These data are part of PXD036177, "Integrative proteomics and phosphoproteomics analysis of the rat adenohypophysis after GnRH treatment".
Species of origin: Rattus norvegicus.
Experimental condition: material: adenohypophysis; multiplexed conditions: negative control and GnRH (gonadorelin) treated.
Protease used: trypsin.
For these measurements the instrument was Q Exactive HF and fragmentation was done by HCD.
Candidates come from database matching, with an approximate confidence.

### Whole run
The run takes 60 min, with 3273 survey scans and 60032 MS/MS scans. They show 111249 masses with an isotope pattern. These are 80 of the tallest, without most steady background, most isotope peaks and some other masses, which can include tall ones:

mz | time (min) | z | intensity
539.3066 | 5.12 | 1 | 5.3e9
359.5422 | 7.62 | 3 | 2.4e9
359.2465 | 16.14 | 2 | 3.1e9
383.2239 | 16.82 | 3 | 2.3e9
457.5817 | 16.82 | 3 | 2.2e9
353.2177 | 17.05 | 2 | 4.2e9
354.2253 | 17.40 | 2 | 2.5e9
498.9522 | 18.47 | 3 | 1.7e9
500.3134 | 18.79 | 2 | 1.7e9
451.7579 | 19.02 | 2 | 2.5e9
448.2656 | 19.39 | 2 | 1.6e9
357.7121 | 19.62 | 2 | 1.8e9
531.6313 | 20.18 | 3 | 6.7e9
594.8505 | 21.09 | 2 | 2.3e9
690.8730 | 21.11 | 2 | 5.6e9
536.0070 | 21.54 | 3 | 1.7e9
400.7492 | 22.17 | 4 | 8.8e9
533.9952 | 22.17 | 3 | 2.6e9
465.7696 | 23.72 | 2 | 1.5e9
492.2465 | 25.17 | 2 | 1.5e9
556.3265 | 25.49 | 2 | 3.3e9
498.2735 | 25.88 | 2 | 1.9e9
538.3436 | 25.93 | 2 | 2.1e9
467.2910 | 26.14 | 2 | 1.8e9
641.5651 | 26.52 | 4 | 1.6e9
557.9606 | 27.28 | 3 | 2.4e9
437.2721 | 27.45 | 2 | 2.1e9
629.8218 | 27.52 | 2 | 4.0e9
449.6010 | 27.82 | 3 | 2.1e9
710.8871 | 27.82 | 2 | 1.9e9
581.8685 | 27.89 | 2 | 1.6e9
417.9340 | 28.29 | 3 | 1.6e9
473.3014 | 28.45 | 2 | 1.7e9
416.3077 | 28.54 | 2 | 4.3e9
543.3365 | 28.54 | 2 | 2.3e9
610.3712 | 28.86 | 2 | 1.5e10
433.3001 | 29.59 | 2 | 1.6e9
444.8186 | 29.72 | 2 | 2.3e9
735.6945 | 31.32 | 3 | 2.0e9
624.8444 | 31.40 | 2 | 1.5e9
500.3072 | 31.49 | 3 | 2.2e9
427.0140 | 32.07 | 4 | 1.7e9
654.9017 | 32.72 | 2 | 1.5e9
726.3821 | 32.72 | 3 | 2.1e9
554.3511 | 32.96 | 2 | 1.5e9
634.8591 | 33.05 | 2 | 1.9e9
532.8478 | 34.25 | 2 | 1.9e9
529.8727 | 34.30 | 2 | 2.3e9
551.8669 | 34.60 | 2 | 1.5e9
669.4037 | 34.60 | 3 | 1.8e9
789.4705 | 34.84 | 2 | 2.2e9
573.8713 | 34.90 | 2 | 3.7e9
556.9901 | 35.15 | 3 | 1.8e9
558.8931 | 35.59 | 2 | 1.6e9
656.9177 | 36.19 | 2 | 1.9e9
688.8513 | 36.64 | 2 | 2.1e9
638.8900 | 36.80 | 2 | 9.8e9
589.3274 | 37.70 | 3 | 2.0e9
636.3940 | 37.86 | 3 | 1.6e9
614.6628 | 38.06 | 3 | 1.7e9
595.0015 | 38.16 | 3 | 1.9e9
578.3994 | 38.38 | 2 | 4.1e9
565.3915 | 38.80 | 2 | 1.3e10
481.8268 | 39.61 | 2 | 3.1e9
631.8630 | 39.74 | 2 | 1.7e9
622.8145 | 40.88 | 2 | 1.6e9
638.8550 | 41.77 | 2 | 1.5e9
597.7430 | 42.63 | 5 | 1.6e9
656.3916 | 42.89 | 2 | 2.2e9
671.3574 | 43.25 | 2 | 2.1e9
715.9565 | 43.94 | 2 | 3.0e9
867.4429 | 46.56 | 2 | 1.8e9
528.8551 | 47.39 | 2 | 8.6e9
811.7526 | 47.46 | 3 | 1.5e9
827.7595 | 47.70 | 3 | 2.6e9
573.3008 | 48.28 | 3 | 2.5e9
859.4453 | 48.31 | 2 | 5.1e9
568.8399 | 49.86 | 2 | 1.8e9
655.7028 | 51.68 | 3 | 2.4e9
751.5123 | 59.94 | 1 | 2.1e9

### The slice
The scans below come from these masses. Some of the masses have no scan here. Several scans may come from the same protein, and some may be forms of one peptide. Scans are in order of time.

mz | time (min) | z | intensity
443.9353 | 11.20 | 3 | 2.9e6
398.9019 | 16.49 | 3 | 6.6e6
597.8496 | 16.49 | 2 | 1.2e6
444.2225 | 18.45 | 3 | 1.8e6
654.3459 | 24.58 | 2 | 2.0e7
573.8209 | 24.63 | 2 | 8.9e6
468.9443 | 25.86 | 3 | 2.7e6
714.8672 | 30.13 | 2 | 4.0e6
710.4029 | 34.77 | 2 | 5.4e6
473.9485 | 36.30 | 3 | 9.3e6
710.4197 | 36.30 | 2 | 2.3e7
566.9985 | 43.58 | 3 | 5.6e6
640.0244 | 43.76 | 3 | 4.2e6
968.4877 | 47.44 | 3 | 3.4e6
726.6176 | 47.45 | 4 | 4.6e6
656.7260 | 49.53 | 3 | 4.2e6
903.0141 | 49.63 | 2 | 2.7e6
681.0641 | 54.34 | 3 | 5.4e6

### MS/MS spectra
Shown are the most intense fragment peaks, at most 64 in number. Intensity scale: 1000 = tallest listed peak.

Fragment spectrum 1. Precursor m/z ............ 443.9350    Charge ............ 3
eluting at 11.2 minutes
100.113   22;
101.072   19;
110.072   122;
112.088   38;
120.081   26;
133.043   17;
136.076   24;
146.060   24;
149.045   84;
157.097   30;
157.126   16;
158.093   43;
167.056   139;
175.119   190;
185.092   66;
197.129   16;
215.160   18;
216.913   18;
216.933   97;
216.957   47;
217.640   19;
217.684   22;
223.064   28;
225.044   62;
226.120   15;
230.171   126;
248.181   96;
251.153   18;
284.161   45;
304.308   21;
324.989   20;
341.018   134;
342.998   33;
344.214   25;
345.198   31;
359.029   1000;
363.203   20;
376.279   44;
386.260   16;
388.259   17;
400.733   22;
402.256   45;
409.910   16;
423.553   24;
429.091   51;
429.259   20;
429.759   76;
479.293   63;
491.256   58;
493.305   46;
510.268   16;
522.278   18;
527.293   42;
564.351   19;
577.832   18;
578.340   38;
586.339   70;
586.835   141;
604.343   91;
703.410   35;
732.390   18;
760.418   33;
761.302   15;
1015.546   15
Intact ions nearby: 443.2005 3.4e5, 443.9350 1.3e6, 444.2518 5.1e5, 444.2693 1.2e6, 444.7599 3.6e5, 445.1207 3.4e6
Ions assigned:
mz,ion
175.119,y1
527.293,y5
493.305,y7++
345.198,b1
402.256,b3++
479.293,b5++
578.340,b7++
158.093,y1-NH3
510.268,y5-NH3
112.088,imm(R-NH3)
230.171,whole tag
Ranking:
  (tmt)-DTK(tmt)PGPTR (confidence 0.40)

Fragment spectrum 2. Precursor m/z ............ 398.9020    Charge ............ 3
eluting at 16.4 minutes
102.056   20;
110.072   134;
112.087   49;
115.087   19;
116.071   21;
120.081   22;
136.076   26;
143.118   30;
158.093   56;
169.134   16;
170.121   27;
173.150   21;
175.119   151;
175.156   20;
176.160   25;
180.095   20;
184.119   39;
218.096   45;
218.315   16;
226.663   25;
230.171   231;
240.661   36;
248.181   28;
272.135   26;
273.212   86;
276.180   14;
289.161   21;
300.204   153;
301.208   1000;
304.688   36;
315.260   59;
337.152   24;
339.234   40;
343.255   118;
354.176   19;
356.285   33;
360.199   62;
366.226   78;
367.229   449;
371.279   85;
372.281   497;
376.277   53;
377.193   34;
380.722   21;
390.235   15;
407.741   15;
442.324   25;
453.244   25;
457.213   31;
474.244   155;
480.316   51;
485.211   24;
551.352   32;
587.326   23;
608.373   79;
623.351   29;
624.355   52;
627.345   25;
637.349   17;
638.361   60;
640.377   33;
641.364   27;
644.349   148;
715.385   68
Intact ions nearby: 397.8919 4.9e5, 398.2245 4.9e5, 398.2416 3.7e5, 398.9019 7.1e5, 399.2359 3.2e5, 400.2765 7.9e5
Ions assigned:
mz,ion
175.119,y1
289.161,y2
360.199,y3
474.244,y4
587.326,y5
644.349,y6
715.385,y7
367.229,b1
184.119,b1++
480.316,b2
240.661,b2++
551.352,b3
276.180,b3++
608.373,b4
304.688,b4++
158.093,y1-NH3
272.135,y2-NH3
457.213,y4-NH3
339.234,a1
110.072,imm(H)
112.087,imm(R-NH3)
230.171,whole tag
Ranking:
  (tmt)-HIAGLNANR (confidence 0.99)

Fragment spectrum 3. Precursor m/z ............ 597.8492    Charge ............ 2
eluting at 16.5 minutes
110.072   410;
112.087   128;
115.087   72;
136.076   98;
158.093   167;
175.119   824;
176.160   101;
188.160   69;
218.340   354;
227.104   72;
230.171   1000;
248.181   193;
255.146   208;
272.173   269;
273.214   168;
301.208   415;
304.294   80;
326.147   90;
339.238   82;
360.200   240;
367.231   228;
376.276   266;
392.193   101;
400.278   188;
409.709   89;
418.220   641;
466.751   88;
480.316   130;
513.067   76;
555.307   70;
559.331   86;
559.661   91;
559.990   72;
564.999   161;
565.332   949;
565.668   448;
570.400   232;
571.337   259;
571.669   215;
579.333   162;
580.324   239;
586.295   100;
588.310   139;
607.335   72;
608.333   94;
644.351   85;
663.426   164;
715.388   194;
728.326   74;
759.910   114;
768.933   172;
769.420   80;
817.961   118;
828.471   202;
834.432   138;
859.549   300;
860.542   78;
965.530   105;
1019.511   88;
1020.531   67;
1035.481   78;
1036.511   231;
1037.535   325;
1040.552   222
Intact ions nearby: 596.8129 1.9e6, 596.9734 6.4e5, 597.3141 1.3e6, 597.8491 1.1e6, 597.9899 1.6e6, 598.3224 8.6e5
Same neutral mass as scan 2, at another charge and at about the same time. Recurring here: scan 2's b1, b2, y1, y3, y6 and y7.
Ions assigned:
mz,ion
175.119,y1
360.200,y3
644.351,y6
715.388,y7
828.471,y8
367.231,b1
480.316,b2
158.093,y1-NH3
339.238,a1
110.072,imm(H)
112.087,imm(R-NH3)
230.171,whole tag
Ranking:
  (tmt)-HIAGLNANR (confidence 0.98)

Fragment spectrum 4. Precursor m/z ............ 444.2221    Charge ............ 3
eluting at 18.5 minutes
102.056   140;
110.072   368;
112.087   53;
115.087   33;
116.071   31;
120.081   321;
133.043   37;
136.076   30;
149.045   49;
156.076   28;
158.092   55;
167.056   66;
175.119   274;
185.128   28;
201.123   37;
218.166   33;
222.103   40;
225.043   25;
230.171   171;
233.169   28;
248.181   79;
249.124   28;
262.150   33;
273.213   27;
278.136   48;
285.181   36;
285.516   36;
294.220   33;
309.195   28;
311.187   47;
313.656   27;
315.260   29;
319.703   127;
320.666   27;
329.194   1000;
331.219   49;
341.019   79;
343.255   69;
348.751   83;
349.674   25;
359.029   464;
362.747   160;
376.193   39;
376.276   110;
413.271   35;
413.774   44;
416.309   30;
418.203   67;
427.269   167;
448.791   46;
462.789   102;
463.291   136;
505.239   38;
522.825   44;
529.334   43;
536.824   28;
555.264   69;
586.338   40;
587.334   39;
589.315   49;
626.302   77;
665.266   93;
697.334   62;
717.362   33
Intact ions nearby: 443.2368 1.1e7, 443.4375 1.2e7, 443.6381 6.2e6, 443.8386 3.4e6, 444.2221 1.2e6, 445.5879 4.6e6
Ions assigned:
mz,ion
175.119,y1
376.193,y3
505.239,y4
665.266,y5
343.255,b1
529.334,b2
158.092,y1-NH3
315.260,a1
102.056,imm(E)
110.072,imm(H)
112.087,imm(R-NH3)
133.043,imm(C(cam))
230.171,whole tag
Ranking:
  (tmt)-IWHC(cam)ESNR (confidence 0.80)
Looks chimeric with: (tmt)-K(tmt)HEAFESDLAAHQDR [z=5] - y3 418.203, y4 555.264, y5 626.302, y6 697.334

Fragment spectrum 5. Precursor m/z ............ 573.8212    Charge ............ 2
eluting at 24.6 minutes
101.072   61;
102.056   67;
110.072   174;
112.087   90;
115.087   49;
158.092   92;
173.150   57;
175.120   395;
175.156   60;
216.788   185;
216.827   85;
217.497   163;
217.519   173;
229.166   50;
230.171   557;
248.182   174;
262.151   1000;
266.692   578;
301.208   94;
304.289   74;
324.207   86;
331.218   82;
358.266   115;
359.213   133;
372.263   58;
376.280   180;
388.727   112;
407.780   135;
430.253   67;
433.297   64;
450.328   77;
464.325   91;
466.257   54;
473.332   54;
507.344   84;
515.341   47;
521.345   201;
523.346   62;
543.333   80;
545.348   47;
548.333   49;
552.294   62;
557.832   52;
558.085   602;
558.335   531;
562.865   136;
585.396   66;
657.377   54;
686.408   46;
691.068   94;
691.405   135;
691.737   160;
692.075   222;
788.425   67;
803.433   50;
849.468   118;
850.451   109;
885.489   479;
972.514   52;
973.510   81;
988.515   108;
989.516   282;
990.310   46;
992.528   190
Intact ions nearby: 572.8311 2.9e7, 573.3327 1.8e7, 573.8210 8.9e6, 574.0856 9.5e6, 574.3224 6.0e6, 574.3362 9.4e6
Ions assigned:
mz,ion
175.120,y1
262.151,y2
788.425,y8
359.213,b1
430.253,b2
543.333,b3
657.377,b5
885.489,b7
972.514,b8
158.092,y1-NH3
331.218,a1
515.341,a3
102.056,imm(E)
112.087,imm(R-NH3)
230.171,whole tag
Ranking:
  (tmt)-EALGGLDSR (confidence 0.99)

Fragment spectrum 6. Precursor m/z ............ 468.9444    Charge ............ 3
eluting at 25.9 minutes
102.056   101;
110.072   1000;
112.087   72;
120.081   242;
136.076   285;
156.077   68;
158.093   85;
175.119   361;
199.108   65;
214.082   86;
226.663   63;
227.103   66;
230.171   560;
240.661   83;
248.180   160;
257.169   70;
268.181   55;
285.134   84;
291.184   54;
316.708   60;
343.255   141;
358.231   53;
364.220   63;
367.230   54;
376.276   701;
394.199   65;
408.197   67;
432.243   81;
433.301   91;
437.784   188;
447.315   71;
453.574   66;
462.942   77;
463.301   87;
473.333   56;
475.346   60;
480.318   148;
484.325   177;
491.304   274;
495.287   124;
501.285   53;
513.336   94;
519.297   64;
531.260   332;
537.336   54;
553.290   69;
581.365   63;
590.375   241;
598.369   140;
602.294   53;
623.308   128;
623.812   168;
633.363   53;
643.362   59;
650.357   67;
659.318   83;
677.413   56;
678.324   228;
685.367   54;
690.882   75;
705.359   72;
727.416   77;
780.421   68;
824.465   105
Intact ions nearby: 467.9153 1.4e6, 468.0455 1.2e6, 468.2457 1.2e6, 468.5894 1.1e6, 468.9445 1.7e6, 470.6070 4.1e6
Ions assigned:
mz,ion
175.119,y1
484.325,y4
598.369,y5
727.416,y6
824.465,y7
343.255,b1
480.318,b2
240.661,b2++
581.365,b3
291.184,b3++
158.093,y1-NH3
462.942,p-H2O+++
650.357,int(PENPVI)
102.056,imm(E)
110.072,imm(H)
112.087,imm(R-NH3)
230.171,whole tag
Ranking:
  (tmt)-IHTPENPVIR (confidence 0.99)

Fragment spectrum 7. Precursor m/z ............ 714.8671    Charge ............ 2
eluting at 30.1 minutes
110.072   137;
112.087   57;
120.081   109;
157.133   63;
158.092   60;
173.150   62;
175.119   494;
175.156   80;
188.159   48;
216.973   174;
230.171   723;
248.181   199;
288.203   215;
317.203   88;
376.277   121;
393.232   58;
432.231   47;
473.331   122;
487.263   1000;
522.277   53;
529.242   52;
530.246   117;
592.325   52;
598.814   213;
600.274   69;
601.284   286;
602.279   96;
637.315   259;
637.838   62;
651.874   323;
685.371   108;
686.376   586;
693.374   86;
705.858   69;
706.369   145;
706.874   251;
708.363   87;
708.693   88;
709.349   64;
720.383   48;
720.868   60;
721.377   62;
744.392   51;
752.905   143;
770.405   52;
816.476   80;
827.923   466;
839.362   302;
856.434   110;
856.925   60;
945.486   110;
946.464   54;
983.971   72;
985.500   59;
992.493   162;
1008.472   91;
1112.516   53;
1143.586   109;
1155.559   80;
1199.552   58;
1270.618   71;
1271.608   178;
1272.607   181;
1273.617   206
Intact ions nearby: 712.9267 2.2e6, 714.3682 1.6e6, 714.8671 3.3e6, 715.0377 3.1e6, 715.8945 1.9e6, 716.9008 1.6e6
Ions assigned:
mz,ion
175.119,y1
709.349,y6
1112.516,y9
317.203,b1
592.325,b3
720.383,b4
1008.472,b7
1155.559,b8
158.092,y1-NH3
705.858,p-H2O++
112.087,imm(R-NH3)
120.081,imm(F)
230.171,whole tag
Ranking:
  (tmt)-SFQQC(cam)AGFVR (confidence 0.90)

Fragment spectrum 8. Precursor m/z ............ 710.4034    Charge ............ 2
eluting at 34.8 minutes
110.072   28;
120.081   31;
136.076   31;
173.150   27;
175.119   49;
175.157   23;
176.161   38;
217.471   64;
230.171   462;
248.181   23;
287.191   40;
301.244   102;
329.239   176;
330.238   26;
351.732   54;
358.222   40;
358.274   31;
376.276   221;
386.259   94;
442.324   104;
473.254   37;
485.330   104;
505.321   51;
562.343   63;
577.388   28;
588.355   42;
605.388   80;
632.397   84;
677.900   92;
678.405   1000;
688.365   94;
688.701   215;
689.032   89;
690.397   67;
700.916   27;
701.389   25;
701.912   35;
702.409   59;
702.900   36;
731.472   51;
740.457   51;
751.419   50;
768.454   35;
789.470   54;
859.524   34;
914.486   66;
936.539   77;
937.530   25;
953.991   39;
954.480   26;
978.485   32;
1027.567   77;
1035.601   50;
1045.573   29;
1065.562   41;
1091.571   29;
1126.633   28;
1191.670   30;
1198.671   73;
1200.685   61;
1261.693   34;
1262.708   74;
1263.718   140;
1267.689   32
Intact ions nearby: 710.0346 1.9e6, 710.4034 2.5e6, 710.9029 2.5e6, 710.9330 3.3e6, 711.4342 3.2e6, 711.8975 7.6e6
Ions assigned:
mz,ion
376.276,y1
505.321,y2
978.485,y5
1091.571,y6
329.239,b1
442.324,b2
605.388,b3
768.454,b4
588.355,y3-CH4SO
751.419,y4-CH4SO
914.486,y5-CH4SO
1027.567,y6-CH4SO
301.244,a1
577.388,a3
740.457,a4
678.405,p-CH4SO++
136.076,imm(Y)
230.171,whole tag
Ranking:
  (tmt)-VLYYM(ox)EK(tmt) (confidence 0.99)
Looks chimeric with: (tmt)-GVVFVQGEK(tmt) [z=2] - b2 386.259, b3 485.330, y3 562.343, b4 632.397, y4 690.397, b5 731.472, y5 789.470, b6 859.524, y6 936.539, y7 1035.601

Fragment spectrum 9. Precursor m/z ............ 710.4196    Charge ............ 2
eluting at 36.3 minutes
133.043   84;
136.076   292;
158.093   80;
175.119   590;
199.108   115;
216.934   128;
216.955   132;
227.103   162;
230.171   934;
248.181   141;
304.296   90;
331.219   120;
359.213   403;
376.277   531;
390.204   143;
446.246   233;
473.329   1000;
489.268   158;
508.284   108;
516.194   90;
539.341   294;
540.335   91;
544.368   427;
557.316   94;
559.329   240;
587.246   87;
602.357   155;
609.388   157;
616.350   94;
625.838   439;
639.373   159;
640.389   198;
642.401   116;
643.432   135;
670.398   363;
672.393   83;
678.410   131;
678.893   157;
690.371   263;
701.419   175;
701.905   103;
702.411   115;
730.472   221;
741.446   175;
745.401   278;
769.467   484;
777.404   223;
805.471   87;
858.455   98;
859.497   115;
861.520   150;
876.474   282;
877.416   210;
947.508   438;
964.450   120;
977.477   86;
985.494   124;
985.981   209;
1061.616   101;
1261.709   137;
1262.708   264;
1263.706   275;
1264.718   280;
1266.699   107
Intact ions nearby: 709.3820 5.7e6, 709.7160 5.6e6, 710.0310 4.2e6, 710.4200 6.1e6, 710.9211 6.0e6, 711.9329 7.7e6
Ions assigned:
mz,ion
376.277,y1
473.329,y2
544.368,y3
643.432,y4
730.472,y5
1061.616,y8
359.213,b1
446.246,b2
559.329,b3
690.371,b4
777.404,b5
876.474,b6
947.508,b7
858.455,b6-H2O
331.219,a1
701.419,p-H2O++
701.905,p-NH3++
230.171,whole tag
702.411,p-NH3++ isotope
Ranking:
  (tmt)-ESLMSVAPK(tmt) (confidence 0.99)

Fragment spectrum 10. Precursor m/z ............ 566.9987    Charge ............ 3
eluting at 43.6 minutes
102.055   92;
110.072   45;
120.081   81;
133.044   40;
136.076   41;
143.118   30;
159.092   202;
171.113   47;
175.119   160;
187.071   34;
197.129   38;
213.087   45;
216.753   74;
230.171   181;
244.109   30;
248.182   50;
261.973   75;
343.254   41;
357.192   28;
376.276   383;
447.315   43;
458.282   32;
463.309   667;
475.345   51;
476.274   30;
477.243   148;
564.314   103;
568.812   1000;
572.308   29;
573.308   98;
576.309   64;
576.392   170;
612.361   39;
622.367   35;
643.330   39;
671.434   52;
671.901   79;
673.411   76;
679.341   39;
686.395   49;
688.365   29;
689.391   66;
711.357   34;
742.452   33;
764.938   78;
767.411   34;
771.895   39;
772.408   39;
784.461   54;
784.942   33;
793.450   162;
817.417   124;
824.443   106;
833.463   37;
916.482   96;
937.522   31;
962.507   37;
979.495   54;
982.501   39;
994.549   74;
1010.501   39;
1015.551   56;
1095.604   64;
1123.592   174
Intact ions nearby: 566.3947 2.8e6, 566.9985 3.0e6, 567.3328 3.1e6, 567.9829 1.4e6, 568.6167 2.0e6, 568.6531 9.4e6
Ions assigned:
mz,ion
376.276,y1
463.309,y2
576.392,y3
622.367,y9++
671.901,y10++
764.938,y11++
793.450,y12++
171.113,b2
357.192,b3
612.361,b5
824.443,b7
937.522,b8
994.549,b9
1123.592,b10
784.942,y12-NH3++
143.118,a2
102.055,imm(E)
159.092,imm(W)
230.171,whole tag
Ranking:
  LGWVRPDLGELSK(tmt) (confidence 0.99)

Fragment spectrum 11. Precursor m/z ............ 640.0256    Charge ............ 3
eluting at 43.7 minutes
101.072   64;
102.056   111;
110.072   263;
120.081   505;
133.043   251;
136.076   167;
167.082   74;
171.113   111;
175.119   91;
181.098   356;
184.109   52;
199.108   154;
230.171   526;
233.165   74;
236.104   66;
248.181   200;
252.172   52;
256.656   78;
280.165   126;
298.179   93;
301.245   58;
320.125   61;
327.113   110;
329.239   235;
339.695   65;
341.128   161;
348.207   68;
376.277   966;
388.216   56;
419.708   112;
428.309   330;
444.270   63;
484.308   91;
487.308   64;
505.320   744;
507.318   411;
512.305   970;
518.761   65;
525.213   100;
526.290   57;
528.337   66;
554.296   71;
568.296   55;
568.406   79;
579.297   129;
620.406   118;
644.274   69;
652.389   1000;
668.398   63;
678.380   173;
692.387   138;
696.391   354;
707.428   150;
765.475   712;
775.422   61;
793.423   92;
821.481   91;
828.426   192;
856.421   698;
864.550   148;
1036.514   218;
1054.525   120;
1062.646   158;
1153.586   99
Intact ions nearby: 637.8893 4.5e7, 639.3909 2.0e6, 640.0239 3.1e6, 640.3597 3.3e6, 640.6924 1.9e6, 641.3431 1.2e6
Ions assigned:
mz,ion
376.277,y1
505.320,y2
652.389,y3
765.475,y4
864.550,y5
1062.646,y7
512.305,b3
696.391,b5
856.421,b6
1054.525,b8
1153.586,b9
487.308,y2-H2O
678.380,b5-H2O
1036.514,b8-H2O
484.308,a3
668.398,a5
828.426,a6
171.113,int(PT-CO)
181.098,int(PT-H2O)
199.108,int(PT)
280.165,int(PTV-H2O)
298.179,int(PTV)
101.072,imm(Q)
102.056,imm(E)
120.081,imm(F)
133.043,imm(C(cam))
230.171,whole tag
Ranking:
  (tmt)-GPQPSC(cam)PTVLFEK(tmt) (confidence 0.99)

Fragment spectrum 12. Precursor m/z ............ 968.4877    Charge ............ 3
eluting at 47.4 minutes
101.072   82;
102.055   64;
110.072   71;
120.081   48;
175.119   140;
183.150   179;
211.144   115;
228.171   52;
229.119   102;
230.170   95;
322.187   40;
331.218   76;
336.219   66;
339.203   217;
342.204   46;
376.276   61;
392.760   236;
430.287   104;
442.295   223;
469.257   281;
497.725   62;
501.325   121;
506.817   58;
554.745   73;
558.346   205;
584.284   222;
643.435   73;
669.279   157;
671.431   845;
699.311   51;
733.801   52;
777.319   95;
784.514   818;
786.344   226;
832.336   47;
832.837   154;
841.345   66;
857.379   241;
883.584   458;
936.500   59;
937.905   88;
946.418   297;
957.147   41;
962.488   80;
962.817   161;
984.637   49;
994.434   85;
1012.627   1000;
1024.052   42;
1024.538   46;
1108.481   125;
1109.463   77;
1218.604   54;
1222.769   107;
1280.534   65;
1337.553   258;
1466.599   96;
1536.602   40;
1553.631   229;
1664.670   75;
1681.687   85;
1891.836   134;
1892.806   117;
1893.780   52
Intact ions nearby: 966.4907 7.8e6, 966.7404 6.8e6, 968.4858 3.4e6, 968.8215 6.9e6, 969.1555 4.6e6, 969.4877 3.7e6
Ions assigned:
mz,ion
175.119,y1
322.187,y2
469.257,y3
584.284,y4
699.311,y5
786.344,y6
857.379,y7
994.434,y8
497.725,y8++
1108.481,y9
554.745,y9++
1280.534,y11
1337.553,y12
669.279,y12++
1466.599,y13
733.801,y13++
1553.631,y14
777.319,y14++
1681.687,y15
841.345,y15++
1891.836,y17
946.418,y17++
331.218,b1
430.287,b2
501.325,b3
558.346,b4
671.431,b5
784.514,b6
883.584,b7
1012.627,b8
1222.769,b10
1536.602,y14-NH3
1664.670,y15-NH3
832.336,y15-H2O++
832.837,y15-NH3++
937.905,y17-NH3++
643.435,a5
984.637,a8
962.488,p-H2O+++
962.817,p-NH3+++
183.150,int(PI-CO)
211.144,int(PI)
229.119,int(VE)
339.203,int(PIQ)
342.204,int(IVE)
101.072,imm(Q)
102.055,imm(E)
110.072,imm(H)
120.081,imm(F)
230.170,whole tag
Ranking:
  (tmt)-TVAGIIVEPIQSEGGDNHASDDFFR (confidence 0.99)

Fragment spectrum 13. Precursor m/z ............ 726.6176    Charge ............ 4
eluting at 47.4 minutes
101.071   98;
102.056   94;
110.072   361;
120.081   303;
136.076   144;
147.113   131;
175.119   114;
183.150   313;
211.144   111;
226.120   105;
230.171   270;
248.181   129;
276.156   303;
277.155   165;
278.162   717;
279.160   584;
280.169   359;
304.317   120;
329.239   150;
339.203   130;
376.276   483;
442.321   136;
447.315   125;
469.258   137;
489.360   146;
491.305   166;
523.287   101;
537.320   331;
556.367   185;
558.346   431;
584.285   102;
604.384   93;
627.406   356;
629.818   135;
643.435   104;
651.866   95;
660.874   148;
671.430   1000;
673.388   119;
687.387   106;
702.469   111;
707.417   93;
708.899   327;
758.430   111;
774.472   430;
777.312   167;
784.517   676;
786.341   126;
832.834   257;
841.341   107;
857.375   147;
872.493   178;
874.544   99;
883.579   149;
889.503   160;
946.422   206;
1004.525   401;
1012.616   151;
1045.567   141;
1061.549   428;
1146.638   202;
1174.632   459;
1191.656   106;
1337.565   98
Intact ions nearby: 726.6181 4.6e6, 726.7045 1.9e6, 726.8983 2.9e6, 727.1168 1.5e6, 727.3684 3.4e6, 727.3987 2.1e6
Same neutral mass as scan 12, in a different charge state and at about the same time. The peaks in common include that scan's y3, y4, y6, y7, y12, y14++, y15++ and y17++.
Ions assigned:
mz,ion
175.119,y1
469.258,y3
584.285,y4
786.341,y6
857.375,y7
1337.565,y12
777.312,y14++
841.341,y15++
946.422,y17++
558.346,b4
671.430,b5
784.517,b6
883.579,b7
1012.616,b8
832.834,y15-NH3++
643.435,a5
339.203,int(PIQ)
101.071,imm(Q)
102.056,imm(E)
110.072,imm(H)
120.081,imm(F)
230.171,whole tag
Ranking:
  (tmt)-TVAGIIVEPIQSEGGDNHASDDFFR (confidence 0.98)

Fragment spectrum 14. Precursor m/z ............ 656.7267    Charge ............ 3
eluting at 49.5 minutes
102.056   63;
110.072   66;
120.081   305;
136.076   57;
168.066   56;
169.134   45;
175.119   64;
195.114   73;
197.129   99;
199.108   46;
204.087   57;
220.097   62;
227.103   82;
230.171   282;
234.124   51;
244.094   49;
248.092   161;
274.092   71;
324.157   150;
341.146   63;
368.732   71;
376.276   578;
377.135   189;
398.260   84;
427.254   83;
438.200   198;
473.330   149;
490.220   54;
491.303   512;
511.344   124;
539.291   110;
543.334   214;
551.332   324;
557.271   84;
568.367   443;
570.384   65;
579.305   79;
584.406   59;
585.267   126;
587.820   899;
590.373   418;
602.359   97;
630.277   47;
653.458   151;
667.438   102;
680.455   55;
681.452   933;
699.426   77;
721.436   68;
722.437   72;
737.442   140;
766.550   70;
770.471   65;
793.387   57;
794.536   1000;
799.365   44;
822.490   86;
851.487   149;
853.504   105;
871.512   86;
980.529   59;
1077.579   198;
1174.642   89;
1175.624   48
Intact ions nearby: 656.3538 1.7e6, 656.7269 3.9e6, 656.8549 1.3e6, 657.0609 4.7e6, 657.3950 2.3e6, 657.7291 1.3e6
Ions assigned:
mz,ion
376.276,y1
491.303,y2
590.373,y3
737.442,y4
851.487,y5
980.529,y6
1077.579,y7
539.291,y7++
1174.642,y8
587.820,y8++
398.260,b2
511.344,b3
568.367,b4
681.452,b5
794.536,b6
579.305,y8-NH3++
653.458,a5
195.114,int(PP)
199.108,int(PE-CO)
227.103,int(PE)
244.094,int(EN)
324.157,int(PPE)
341.146,int(PEN)
438.200,int(PPEN)
585.267,int(PPENF)
102.056,imm(E)
120.081,imm(F)
230.171,whole tag
Ranking:
  (tmt)-PALGILPPENFVDK(tmt) (confidence 0.99)

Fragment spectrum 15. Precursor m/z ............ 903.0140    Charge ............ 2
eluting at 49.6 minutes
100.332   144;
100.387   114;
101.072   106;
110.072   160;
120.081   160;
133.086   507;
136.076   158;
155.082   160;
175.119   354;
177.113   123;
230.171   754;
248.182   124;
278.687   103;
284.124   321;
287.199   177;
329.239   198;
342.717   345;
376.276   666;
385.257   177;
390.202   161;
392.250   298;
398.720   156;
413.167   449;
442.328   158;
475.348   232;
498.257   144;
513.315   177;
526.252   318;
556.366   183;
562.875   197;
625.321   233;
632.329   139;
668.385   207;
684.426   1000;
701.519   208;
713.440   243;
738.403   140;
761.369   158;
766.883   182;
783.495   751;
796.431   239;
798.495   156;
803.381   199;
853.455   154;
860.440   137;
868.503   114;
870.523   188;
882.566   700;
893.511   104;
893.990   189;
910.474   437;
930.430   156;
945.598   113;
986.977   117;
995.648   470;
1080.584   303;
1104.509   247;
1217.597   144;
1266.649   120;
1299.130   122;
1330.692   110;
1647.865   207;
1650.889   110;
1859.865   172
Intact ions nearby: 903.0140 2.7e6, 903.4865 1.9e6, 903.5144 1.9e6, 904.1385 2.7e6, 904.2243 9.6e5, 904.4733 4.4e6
Ions assigned:
mz,ion
376.276,y1
475.348,y2
701.519,y4
390.202,b1
632.329,b3
761.369,b4
860.440,b5
1104.509,b7
1217.597,b8
1330.692,b9
230.171,whole tag
Ranking:
  (tmt)-C(cam)LEEVEDLIVK(tmt) (confidence 0.99)

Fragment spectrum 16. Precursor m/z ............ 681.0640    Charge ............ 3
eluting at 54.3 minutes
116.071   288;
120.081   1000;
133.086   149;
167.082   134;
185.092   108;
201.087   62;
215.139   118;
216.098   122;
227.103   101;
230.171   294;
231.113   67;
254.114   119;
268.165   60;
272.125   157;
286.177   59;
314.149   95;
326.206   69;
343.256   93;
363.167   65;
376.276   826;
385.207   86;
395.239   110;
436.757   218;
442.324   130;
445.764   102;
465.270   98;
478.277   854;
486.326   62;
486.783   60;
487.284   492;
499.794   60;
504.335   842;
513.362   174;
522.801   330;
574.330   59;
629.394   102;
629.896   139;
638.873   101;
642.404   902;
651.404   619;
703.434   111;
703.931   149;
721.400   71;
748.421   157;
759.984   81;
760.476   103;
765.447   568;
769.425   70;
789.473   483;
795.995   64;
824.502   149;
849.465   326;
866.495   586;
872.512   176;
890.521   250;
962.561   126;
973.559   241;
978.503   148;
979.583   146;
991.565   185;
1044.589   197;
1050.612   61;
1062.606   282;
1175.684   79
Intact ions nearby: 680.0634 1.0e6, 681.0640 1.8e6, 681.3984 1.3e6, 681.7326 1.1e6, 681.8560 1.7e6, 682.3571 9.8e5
Ions assigned:
mz,ion
376.276,y1
504.335,y2
651.404,y3
326.206,y3++
765.447,y4
866.495,y5
979.583,y6
1050.612,y7
343.256,b1
442.324,b2
513.362,b3
642.404,b4
789.473,b5
890.521,b6
991.565,b7
1062.606,b8
1175.684,b9
486.326,y2-H2O
748.421,y4-NH3
849.465,y5-NH3
962.561,y6-NH3
872.512,b6-H2O
973.559,b7-H2O
1044.589,b8-H2O
201.087,int(AE)
215.139,int(LT)
216.098,int(TN)
268.165,int(TAL-H2O)
286.177,int(TAL)
363.167,int(TNF)
120.081,imm(F)
230.171,whole tag
Ranking:
  (tmt)-LVAEFTTALTNFQK(tmt) (confidence 0.99)

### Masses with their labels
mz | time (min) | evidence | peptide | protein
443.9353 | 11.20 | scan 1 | (tmt)-DTK(tmt)PGPTR (only a guess) | Map1s, if the peptide is right
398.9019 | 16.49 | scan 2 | (tmt)-HIAGLNANR | Srbd1
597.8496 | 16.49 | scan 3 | (tmt)-HIAGLNANR | Srbd1
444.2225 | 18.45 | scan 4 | (tmt)-IWHC(cam)ESNR (uncertain) | Kdm6a, if the peptide is right
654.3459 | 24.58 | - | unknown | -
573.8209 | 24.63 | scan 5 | (tmt)-EALGGLDSR | Kdm6a
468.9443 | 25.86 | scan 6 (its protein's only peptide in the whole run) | (tmt)-IHTPENPVIR | Cyp51a1 (rests on one peptide)
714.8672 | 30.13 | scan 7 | (tmt)-SFQQC(cam)AGFVR | Srbd1
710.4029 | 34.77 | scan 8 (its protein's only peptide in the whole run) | (tmt)-VLYYM(ox)EK(tmt) | Lsr (rests on one peptide)
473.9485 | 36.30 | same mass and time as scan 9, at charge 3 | (tmt)-ESLMSVAPK(tmt) | Abat
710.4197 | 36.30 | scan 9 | (tmt)-ESLMSVAPK(tmt) | Abat
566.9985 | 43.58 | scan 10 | LGWVRPDLGELSK(tmt) | Ndufa8
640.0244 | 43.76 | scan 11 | (tmt)-GPQPSC(cam)PTVLFEK(tmt) | Map1s
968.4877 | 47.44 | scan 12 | (tmt)-TVAGIIVEPIQSEGGDNHASDDFFR | Abat
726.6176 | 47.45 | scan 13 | (tmt)-TVAGIIVEPIQSEGGDNHASDDFFR | Abat
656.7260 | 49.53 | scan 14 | (tmt)-PALGILPPENFVDK(tmt) | Abat
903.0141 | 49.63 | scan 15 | (tmt)-C(cam)LEEVEDLIVK(tmt) | Abat
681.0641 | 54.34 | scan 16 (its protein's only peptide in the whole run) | (tmt)-LVAEFTTALTNFQK(tmt) | Stx7 (rests on one peptide)

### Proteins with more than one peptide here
- Scans 2, 3 and 7: 2 peptides of S1 RNA-binding domain-containing protein 1 (Srbd1, D4A9B0). These scans cover residues 716-724 and 754-763 of its 983 residues.
- Scans 9, 12, 13, 14 and 15: 4 peptides of 4-aminobutyrate aminotransferase, mitochondrial (Abat, P50554). These scans cover residues 129-142, 145-153, 269-279 and 286-310 of its 500 residues.